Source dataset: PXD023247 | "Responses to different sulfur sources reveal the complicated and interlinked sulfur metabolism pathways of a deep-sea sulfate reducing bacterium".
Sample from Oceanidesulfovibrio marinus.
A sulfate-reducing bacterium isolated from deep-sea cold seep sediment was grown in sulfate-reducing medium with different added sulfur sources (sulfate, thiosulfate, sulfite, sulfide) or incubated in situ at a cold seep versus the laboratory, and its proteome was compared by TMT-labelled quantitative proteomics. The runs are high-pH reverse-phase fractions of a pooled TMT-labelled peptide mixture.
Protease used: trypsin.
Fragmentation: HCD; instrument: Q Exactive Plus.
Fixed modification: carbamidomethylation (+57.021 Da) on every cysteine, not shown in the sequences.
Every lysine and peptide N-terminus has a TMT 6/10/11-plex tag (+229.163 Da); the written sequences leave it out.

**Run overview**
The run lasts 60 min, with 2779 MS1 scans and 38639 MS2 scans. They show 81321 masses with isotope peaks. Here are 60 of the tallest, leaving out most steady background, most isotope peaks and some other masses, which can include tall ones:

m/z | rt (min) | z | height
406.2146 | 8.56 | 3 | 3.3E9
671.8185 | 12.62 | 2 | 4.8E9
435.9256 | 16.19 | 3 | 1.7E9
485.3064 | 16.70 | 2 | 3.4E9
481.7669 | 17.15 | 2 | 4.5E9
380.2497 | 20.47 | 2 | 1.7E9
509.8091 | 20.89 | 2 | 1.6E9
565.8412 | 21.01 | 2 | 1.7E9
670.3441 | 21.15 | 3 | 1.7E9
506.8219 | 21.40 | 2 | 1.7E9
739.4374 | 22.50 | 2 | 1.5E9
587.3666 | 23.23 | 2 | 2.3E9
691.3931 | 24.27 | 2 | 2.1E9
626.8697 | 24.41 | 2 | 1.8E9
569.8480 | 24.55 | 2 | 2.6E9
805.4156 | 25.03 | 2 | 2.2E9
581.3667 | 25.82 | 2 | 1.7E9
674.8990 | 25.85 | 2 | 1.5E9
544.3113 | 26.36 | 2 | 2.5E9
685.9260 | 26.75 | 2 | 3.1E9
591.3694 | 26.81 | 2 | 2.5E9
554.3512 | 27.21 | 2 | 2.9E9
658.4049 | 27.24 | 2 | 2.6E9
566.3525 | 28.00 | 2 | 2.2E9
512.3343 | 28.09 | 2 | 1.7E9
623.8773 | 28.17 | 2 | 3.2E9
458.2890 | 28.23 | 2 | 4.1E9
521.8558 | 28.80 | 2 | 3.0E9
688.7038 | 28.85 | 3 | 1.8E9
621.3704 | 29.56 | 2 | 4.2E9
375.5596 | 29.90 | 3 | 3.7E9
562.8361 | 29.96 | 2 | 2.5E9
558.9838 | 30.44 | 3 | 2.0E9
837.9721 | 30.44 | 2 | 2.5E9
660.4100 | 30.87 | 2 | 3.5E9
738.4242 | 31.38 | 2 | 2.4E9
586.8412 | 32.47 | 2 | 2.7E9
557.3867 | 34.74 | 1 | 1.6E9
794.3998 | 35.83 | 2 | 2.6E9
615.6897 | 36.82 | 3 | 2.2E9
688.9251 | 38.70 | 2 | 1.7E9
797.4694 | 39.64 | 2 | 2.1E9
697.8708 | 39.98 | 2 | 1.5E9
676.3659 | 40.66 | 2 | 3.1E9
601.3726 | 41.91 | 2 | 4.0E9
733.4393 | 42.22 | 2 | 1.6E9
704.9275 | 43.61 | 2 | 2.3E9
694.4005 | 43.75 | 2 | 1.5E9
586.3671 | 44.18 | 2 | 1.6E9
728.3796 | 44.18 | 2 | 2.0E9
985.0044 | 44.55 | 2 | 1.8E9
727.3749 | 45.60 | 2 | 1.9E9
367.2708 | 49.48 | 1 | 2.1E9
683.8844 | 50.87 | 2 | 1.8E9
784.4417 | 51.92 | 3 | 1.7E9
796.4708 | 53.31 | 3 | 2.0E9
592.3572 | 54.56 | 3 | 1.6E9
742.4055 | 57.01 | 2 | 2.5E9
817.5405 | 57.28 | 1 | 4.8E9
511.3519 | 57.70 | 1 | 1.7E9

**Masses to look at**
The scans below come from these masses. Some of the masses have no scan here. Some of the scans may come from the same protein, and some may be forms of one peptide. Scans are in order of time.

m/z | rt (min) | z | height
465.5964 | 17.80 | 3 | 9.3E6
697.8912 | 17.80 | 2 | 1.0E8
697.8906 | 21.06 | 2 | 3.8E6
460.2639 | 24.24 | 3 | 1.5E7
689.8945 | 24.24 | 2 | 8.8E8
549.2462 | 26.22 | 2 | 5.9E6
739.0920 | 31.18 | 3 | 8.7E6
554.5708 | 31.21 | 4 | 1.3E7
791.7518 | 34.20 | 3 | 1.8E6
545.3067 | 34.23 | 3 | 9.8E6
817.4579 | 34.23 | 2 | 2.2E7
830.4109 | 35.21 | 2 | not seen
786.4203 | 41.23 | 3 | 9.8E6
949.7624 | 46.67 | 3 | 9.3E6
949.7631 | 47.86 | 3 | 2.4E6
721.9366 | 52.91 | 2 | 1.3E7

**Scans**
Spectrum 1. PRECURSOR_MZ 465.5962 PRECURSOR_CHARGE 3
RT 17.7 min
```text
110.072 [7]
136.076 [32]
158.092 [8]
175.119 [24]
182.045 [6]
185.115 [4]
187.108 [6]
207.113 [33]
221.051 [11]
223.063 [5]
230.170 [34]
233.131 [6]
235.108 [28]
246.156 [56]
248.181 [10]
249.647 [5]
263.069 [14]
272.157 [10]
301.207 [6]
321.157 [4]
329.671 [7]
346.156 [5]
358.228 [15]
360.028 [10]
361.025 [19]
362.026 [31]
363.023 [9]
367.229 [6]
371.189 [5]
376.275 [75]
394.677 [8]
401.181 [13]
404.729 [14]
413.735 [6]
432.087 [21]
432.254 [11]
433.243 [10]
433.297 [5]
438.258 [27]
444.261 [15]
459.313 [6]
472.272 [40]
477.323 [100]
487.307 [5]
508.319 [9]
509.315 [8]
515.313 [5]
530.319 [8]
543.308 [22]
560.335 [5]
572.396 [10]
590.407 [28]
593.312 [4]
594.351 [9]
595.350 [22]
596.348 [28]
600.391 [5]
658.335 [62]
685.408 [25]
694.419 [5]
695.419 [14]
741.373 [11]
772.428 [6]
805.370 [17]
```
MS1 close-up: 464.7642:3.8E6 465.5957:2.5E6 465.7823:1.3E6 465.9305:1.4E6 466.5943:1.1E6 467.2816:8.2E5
Putative peptide: QNADM(ox)LTK
ID confidence: 0.99
From: Pyruvate:ferredoxin oxidoreductase (nifJ, A0ABX6NC80)
Peak identities: tag ion = 230.170; b1 = 358.228; y1 = 376.275; prec-CH4SO^3+ = 444.261; y2-H2O = 459.313; b2 = 472.272; y2 = 477.323; a3 = 515.313; b3 = 543.308; y3-H2O = 572.396; y3 = 590.407; b4 = 658.335; b5-CH4SO = 741.373; b5 = 805.370

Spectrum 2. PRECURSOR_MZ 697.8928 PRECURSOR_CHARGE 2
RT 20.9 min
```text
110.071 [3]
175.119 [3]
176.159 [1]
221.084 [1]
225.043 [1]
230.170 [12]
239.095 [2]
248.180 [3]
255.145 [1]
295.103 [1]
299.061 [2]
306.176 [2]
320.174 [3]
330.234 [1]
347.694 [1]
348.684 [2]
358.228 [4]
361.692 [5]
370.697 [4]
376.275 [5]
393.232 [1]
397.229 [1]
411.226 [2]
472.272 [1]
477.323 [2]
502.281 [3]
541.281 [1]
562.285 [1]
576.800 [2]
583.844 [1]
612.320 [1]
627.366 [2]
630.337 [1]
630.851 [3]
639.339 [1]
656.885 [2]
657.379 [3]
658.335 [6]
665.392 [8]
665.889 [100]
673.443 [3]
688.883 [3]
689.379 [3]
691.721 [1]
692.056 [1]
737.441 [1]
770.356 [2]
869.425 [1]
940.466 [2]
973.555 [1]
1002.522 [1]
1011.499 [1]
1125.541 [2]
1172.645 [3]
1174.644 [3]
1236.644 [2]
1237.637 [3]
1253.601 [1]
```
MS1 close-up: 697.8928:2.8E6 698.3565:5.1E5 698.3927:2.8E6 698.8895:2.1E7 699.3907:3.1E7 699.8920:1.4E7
The same neutral mass as scan 1, at another charge, but 3 min later. The peaks in common include that scan's b1, b2, b4, y1 and y2.
Putative peptide: QNADM(ox)LTK
ID confidence: 0.90
From: Pyruvate:ferredoxin oxidoreductase (nifJ, A0ABX6NC80)
Peak identities: tag ion = 230.170; a1 = 330.234; b1 = 358.228; y1 = 376.275; b2 = 472.272; y2 = 477.323; a4 = 630.337; b4 = 658.335; prec-CH4SO^2+ = 665.889; y4-CH4SO = 673.443; prec-H2O^2+ = 688.883; prec-NH3^2+ = 689.379; y4 = 737.441; y7-CH4SO = 973.555

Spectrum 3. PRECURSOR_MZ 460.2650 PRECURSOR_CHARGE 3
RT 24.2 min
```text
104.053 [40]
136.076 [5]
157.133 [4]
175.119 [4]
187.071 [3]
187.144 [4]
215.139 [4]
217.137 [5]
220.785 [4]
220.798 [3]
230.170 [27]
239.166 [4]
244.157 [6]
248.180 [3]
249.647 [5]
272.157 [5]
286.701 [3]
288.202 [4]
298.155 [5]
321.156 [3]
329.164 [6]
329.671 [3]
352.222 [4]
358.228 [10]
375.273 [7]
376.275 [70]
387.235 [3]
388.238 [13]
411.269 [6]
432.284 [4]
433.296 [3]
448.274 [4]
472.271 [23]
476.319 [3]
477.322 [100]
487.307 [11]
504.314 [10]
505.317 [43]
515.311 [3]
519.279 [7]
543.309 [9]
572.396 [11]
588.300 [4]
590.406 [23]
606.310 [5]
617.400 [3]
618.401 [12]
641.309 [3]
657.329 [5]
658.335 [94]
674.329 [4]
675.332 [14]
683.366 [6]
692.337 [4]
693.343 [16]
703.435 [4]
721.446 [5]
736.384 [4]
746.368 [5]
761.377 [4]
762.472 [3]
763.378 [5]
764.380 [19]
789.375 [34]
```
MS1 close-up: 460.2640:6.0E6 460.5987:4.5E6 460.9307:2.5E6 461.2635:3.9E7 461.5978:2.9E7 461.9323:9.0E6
Compared with scan 1, this peptide measures about 15.99 Da lighter. The peaks in common include scan 1's b1, b2, b3, b4, y1, y2 and y3. Shifted by that mass: that scan's b5 to 789.375.
Putative peptide: QNADMLTK
ID confidence: 0.99
From: Pyruvate:ferredoxin oxidoreductase (nifJ, A0ABX6NC80)
Peak identities: imm M = 104.053; int(AD) = 187.071; int(LT-CO) = 187.144; int(LT) = 215.139; tag ion = 230.170; y2^2+ = 239.166; y3-H2O^2+ = 286.701; y4-H2O^2+ = 352.222; b1 = 358.228; y1 = 376.275; b2 = 472.271; y2 = 477.322; a3 = 515.311; b3 = 543.309; y3-H2O = 572.396; y3 = 590.406; b4-NH3 = 641.309; b4 = 658.335; y4-H2O = 703.435; y4 = 721.446; a5 = 761.377; b5 = 789.375
Likely also present: SAMSSAIEK, 3+, precursor 461.26. Ions: b2 = 388.238; y2 = 505.317; b3 = 519.279; b4 = 606.310; y3 = 618.401; b5 = 693.343; b6 = 764.380

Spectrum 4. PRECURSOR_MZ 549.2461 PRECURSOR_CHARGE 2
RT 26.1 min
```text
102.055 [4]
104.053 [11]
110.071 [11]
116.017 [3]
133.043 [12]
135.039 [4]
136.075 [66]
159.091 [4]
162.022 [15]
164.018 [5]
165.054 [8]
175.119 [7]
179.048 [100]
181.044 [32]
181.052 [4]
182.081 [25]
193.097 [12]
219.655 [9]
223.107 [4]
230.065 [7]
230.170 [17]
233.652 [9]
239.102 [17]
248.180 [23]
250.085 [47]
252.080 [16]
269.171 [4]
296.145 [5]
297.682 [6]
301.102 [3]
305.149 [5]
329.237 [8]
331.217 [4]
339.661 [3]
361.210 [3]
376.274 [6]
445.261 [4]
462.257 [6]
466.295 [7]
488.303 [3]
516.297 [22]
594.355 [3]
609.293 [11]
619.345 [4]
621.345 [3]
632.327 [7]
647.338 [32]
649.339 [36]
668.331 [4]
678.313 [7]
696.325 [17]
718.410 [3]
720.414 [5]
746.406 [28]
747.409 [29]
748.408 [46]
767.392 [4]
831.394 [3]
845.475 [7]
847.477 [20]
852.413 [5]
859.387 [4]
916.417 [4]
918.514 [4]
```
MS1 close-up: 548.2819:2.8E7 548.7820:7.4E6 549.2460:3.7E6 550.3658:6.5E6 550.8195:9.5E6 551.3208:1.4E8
Putative peptide: MTM(ox)SYGY
ID confidence: 0.85
From: Pyruvate:ferredoxin oxidoreductase (nifJ, A0ABX6NC80)
Peak identities: imm M = 104.053; imm Y = 136.075; y1 = 182.081; tag ion = 230.170; y2 = 239.102; b1 = 361.210; b2 = 462.257; b3 = 609.293; b4-CH4SO = 632.327; a4 = 668.331; b4-H2O = 678.313; b4 = 696.325; a5 = 831.394; b6-CH4SO = 852.413; b5 = 859.387; b6 = 916.417

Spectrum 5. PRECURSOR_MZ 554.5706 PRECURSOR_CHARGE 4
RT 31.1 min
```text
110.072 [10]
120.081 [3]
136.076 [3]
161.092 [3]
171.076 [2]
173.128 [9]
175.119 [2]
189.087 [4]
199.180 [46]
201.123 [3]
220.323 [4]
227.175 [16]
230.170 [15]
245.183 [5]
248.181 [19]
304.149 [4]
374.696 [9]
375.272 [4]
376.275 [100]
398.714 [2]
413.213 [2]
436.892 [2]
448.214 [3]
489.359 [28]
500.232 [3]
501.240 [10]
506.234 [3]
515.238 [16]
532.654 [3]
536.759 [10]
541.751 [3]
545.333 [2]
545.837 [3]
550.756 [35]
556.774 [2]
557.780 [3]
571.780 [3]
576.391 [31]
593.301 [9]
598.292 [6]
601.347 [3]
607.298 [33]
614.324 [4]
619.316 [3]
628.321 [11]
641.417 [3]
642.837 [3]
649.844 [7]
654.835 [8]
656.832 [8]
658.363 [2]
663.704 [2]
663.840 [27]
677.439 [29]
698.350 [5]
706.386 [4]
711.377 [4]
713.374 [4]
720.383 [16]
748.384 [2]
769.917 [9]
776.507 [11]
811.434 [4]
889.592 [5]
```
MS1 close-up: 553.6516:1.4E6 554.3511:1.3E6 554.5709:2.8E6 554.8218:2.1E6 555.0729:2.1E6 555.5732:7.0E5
Putative peptide: LLTETSEDHALVTSLK
ID confidence: 0.90
From: Pyruvate:ferredoxin oxidoreductase (nifJ, A0ABX6NC80)
Peak identities: imm H = 110.072; int(TS-CO) = 161.092; int(TS-H2O) = 171.076; int(VT-CO) = 173.128; int(TS) = 189.087; int(VT) = 201.123; tag ion = 230.170; y2^2+ = 245.183; y1 = 376.275; y2 = 489.359; y3 = 576.391; b9-H2O^2+ = 619.316; b9^2+ = 628.321; b10-H2O^2+ = 654.835; b10^2+ = 663.840; y4 = 677.439; y11-NH3^2+ = 706.386; b11-H2O^2+ = 711.377; b11^2+ = 720.383; b12^2+ = 769.917; y5 = 776.507; b13-H2O^2+ = 811.434; y6 = 889.592

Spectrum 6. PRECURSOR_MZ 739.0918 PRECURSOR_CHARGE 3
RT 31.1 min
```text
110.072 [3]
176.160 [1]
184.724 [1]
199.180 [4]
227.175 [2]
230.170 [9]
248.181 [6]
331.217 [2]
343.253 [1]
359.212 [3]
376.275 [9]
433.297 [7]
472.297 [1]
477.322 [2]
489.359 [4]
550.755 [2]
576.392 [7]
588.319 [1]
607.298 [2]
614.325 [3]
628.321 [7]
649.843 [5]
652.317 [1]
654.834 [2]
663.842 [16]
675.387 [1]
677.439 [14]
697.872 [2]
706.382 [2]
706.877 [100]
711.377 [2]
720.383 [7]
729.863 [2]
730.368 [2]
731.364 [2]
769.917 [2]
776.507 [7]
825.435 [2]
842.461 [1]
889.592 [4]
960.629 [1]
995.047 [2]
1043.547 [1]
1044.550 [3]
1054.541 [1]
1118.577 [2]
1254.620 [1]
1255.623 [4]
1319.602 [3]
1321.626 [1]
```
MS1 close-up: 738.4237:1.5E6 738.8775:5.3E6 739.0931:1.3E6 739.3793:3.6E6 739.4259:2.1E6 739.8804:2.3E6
The same neutral mass as scan 5, in a different charge state and at about the same time. Shared peaks include scan 5's b11^2+, b12^2+, y1, y2, y3, y4, y5 and y6.
Putative peptide: LLTETSEDHALVTSLK
ID confidence: 0.99
From: Pyruvate:ferredoxin oxidoreductase (nifJ, A0ABX6NC80)
Peak identities: imm H = 110.072; tag ion = 230.170; b1 = 343.253; y1 = 376.275; y2 = 489.359; y3 = 576.392; b9^2+ = 628.321; b10-H2O^2+ = 654.834; b10^2+ = 663.842; y4 = 677.439; y11-NH3^2+ = 706.382; b11-H2O^2+ = 711.377; b11^2+ = 720.383; b12^2+ = 769.917; y5 = 776.507; y6 = 889.592; y7 = 960.629; b8 = 1118.577

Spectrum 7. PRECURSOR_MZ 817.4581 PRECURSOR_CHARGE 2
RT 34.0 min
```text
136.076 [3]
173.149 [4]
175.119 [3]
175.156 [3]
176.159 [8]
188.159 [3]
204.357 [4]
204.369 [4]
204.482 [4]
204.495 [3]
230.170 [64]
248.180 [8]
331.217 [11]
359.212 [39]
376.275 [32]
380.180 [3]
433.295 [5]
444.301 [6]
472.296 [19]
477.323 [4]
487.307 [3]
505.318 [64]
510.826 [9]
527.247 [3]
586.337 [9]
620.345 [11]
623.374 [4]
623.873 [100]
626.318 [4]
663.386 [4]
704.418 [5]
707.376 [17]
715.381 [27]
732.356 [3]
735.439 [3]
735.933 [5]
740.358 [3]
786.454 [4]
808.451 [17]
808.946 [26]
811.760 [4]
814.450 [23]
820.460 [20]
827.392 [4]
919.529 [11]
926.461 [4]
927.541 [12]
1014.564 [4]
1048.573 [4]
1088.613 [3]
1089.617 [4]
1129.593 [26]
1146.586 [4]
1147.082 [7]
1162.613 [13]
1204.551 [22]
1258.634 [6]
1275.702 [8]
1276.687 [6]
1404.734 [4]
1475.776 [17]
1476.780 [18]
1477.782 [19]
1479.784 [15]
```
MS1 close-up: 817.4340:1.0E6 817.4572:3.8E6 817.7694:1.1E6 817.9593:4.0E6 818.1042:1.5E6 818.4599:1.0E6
Putative peptide: Q(deam)INEVLSDEK
ID confidence: 0.99
From: Pyruvate:ferredoxin oxidoreductase (nifJ, A0ABX6NC80)
Peak identities: tag ion = 230.170; a1 = 331.217; b1 = 359.212; y1 = 376.275; a2 = 444.301; b2 = 472.296; y2-H2O = 487.307; y2 = 505.318; b3 = 586.337; y3 = 620.345; y4 = 707.376; b4 = 715.381; a5 = 786.454; prec-H2O^2+ = 808.451; prec-NH3^2+ = 808.946; b5 = 814.450; y5 = 820.460; y6 = 919.529; b6 = 927.541; b7 = 1014.564; y7 = 1048.573; b8 = 1129.593; y8 = 1162.613; b9 = 1258.634; y9 = 1275.702

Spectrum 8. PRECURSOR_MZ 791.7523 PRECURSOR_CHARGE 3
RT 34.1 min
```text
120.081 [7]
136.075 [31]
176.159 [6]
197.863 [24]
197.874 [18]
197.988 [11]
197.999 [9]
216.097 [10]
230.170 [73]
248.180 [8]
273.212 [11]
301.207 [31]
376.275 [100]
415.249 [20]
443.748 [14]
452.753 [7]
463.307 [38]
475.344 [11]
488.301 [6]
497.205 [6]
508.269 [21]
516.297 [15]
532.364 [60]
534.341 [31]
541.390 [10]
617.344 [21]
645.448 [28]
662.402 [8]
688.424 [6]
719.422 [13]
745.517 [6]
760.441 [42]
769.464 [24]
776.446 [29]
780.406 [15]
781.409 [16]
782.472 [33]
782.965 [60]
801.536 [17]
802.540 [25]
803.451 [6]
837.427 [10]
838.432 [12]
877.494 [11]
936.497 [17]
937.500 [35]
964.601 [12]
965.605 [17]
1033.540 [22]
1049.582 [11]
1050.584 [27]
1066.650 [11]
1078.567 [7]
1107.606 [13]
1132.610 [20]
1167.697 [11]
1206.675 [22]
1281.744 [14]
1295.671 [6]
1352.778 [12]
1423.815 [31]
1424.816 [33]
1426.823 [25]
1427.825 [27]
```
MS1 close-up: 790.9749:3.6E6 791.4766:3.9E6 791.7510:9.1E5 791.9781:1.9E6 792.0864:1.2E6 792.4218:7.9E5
Putative peptide: VLVM(ox)DTEVYSNTGGQASK
ID confidence: 0.99
From: Pyruvate:ferredoxin oxidoreductase (nifJ, A0ABX6NC80)
Peak identities: imm Y = 136.075; int(TGG) = 216.097; tag ion = 230.170; y1 = 376.275; y2 = 463.307; y3 = 534.341; b3 = 541.390; y4 = 662.402; b4 = 688.424; y5 = 719.422; y6 = 776.446; b5 = 803.451; y7 = 877.494; b7 = 1033.540; y9 = 1078.567; b8 = 1132.610; b9 = 1295.671

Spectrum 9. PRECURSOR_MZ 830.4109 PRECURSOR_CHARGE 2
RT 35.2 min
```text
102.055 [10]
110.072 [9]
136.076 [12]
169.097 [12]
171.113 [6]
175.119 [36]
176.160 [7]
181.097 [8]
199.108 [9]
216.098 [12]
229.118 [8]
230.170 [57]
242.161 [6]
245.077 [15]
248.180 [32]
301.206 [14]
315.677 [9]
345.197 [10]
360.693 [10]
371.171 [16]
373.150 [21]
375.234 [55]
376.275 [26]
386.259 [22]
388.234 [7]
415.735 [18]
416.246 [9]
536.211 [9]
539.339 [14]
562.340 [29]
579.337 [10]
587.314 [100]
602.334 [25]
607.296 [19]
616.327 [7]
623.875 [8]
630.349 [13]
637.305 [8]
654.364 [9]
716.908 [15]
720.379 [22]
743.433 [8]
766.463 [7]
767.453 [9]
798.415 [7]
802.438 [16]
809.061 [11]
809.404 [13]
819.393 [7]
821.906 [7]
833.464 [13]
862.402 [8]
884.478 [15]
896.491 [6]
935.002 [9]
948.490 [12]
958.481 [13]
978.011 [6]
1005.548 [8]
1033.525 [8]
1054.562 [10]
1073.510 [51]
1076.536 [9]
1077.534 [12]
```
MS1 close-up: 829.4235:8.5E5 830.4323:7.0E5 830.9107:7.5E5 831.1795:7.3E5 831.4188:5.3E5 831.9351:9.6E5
Putative peptide: WAENIDDPDLSR
ID confidence: 0.98
From: Pyruvate:ferredoxin oxidoreductase (nifJ, A0ABX6NC80)
Peak identities: imm E = 102.055; y1 = 175.119; tag ion = 230.170; y3 = 375.234; b1 = 416.246; y5 = 587.314; b3 = 616.327; b6 = 958.481; b7 = 1073.510

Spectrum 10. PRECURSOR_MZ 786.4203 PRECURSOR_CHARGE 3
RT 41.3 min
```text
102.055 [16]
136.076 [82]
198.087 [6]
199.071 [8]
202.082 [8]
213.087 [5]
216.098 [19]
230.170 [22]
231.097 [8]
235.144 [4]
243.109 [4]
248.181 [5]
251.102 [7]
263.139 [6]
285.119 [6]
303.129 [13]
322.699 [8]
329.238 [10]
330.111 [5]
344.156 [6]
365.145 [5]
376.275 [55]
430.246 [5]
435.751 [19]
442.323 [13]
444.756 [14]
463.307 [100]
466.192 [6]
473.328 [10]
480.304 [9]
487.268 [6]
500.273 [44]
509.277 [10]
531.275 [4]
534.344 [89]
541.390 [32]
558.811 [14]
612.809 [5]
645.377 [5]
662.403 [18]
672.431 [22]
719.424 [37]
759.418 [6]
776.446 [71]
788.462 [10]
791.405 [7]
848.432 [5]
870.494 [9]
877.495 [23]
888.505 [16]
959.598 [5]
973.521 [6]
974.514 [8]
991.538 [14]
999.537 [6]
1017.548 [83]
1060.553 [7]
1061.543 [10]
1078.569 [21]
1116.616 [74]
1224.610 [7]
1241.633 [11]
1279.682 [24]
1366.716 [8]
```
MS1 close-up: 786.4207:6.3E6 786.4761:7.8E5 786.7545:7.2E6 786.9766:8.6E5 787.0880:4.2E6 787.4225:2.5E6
Compared with scan 8, the neutral mass is about 16.00 Da lighter. The peaks in common include scan 8's y1, y2, y3, y4, y5, y6, y7 and y9. Shifted by that mass: scan 8's b4 to 672.431, b7 to 1017.548, b8 to 1116.616, b9 to 1279.682.
Putative peptide: VLVMDTEVYSNTGGQASK
ID confidence: 0.99
From: Pyruvate:ferredoxin oxidoreductase (nifJ, A0ABX6NC80)
Peak identities: imm E = 102.055; imm Y = 136.076; int(NT-H2O) = 198.087; int(SN) = 202.082; int(TE-H2O) = 213.087; int(NT) = 216.098; tag ion = 230.170; int(TE) = 231.097; int(VY-CO) = 235.144; int(GGQ) = 243.109; int(YS) = 251.102; int(VY) = 263.139; int(SNT-H2O) = 285.119; int(SNT) = 303.129; y4-H2O^2+ = 322.699; b1 = 329.238; int(TGGQ) = 344.156; int(YSN) = 365.145; y1 = 376.275; y7-H2O^2+ = 430.246; b2 = 442.323; y2 = 463.307; int(YSNT) = 466.192; y8-H2O^2+ = 487.268; y9-NH3^2+ = 531.275; y3 = 534.344; b3 = 541.390; y10-NH3^2+ = 612.809; y4-NH3 = 645.377; y4 = 662.403; b4 = 672.431; y5 = 719.424; y6-NH3 = 759.418; y6 = 776.446; b6-H2O = 870.494; y7 = 877.495; b6 = 888.505; y8-H2O = 973.521; y8-NH3 = 974.514; y8 = 991.538; b7-H2O = 999.537; b7 = 1017.548; y9-H2O = 1060.553; y9-NH3 = 1061.543; y9 = 1078.569; b8 = 1116.616; y10-NH3 = 1224.610; y10 = 1241.633; b9 = 1279.682; b10 = 1366.716

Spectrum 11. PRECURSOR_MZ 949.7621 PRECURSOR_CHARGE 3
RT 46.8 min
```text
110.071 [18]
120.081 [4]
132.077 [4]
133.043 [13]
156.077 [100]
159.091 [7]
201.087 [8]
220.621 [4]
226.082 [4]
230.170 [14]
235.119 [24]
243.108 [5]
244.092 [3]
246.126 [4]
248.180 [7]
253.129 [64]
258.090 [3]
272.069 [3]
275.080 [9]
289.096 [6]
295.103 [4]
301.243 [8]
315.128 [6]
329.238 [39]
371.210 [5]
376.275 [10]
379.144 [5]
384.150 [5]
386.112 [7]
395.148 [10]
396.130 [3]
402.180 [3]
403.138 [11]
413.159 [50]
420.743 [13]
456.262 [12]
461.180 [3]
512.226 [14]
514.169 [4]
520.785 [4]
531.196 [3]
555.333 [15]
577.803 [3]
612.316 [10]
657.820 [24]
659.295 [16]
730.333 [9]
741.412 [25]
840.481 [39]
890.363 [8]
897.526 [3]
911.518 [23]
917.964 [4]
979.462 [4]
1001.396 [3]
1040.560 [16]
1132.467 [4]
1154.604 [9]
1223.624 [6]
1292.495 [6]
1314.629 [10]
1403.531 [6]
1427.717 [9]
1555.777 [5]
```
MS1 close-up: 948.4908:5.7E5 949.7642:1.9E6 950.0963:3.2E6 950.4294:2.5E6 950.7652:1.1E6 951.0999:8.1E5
Putative peptide: VPEWVAENCIQCNQCAFVCPH
ID confidence: 0.99
From: Pyruvate:ferredoxin oxidoreductase (nifJ, A0ABX6NC80)
Peak identities: imm H = 110.071; imm F = 120.081; imm C(cam) = 133.043; y1 = 156.077; imm W = 159.091; int(AE) = 201.087; int(EN-H2O) = 226.082; tag ion = 230.170; y2-H2O = 235.119; int(NQ) = 243.108; int(EN) = 244.092; y2 = 253.129; int(CP) = 258.090; int(NC) = 275.080; int(QC) = 289.096; a1 = 301.243; int(AEN) = 315.128; b1 = 329.238; int(CAF) = 379.144; y3-H2O = 395.148; int(CIQ) = 402.180; int(QCN) = 403.138; y3 = 413.159; y4 = 512.226; int(QCNQ) = 531.196; b3 = 555.333; y5 = 659.295; y6 = 730.333; b4 = 741.412; b5 = 840.481; y7 = 890.363; b6 = 911.518; y8-NH3 = 1001.396; b7 = 1040.560; y9 = 1132.467; b8 = 1154.604; y10 = 1292.495; b9 = 1314.629; y11-NH3 = 1403.531; b10 = 1427.717; b11 = 1555.777

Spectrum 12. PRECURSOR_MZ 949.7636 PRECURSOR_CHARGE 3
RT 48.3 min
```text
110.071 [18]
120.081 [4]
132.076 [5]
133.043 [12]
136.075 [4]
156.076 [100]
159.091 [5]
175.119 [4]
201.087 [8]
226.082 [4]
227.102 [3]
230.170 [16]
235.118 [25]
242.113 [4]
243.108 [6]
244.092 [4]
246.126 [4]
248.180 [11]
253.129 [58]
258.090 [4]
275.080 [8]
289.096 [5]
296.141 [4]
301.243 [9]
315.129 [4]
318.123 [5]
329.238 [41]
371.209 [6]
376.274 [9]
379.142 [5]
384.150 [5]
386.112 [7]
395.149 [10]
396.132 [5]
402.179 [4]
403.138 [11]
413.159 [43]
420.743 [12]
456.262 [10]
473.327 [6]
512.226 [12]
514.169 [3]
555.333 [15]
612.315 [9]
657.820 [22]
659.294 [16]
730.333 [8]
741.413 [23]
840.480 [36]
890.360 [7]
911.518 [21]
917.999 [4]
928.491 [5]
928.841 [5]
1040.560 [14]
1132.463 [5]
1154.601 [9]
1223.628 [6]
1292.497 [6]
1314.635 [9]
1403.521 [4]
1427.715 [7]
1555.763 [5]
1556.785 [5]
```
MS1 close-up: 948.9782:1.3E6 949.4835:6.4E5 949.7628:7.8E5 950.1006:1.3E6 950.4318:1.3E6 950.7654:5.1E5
The same precursor as scan 11, but 2 min later. Shared peaks include scan 11's y2, y3, y4, y5, y6, y7, y9 and y10.
Putative peptide: VPEWVAENCIQCNQCAFVCPH
ID confidence: 0.99
From: Pyruvate:ferredoxin oxidoreductase (nifJ, A0ABX6NC80)
Peak identities: imm H = 110.071; imm F = 120.081; imm C(cam) = 133.043; y1 = 156.076; imm W = 159.091; int(AE) = 201.087; int(EN-H2O) = 226.082; int(PE) = 227.102; tag ion = 230.170; y2-H2O = 235.118; int(NQ) = 243.108; int(EN) = 244.092; y2 = 253.129; int(CP) = 258.090; int(NC) = 275.080; int(QC) = 289.096; a1 = 301.243; int(AEN) = 315.129; b1 = 329.238; int(CAF) = 379.142; y3-H2O = 395.149; int(CIQ) = 402.179; int(QCN) = 403.138; y3 = 413.159; y4 = 512.226; b3 = 555.333; y5 = 659.294; y6 = 730.333; b4 = 741.413; b5 = 840.480; y7 = 890.360; b6 = 911.518; b7 = 1040.560; y9 = 1132.463; b8 = 1154.601; y10 = 1292.497; b9 = 1314.635; y11-NH3 = 1403.521; b10 = 1427.715; b11 = 1555.763

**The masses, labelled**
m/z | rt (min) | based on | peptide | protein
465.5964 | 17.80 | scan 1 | QNADM(ox)LTK | nifJ
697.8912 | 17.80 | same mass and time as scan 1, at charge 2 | QNADM(ox)LTK | nifJ
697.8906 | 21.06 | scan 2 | QNADM(ox)LTK | nifJ
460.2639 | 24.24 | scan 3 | QNADMLTK | nifJ
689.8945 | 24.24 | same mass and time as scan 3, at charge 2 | QNADMLTK | nifJ
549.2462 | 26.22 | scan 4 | MTM(ox)SYGY | nifJ
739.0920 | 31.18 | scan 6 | LLTETSEDHALVTSLK | nifJ
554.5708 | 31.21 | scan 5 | LLTETSEDHALVTSLK | nifJ
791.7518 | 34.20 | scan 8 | VLVM(ox)DTEVYSNTGGQASK | nifJ
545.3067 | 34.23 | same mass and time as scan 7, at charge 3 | Q(deam)INEVLSDEK | nifJ
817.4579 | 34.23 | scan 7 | Q(deam)INEVLSDEK | nifJ
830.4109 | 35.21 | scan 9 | WAENIDDPDLSR | nifJ
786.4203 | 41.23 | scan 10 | VLVMDTEVYSNTGGQASK | nifJ
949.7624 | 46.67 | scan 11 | VPEWVAENCIQCNQCAFVCPH | nifJ
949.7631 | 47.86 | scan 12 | VPEWVAENCIQCNQCAFVCPH | nifJ
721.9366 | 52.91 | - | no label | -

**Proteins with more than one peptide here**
- Scans 1, 2, 3, 4, 5, 6, 7, 8, 9, 10, 11 and 12: 7 peptides of Pyruvate:ferredoxin oxidoreductase (nifJ, A0ABX6NC80). These scans cover residues 678-698, 890-899, 915-926, 935-958, 990-1007 and 1032-1038 of its 1219 residues.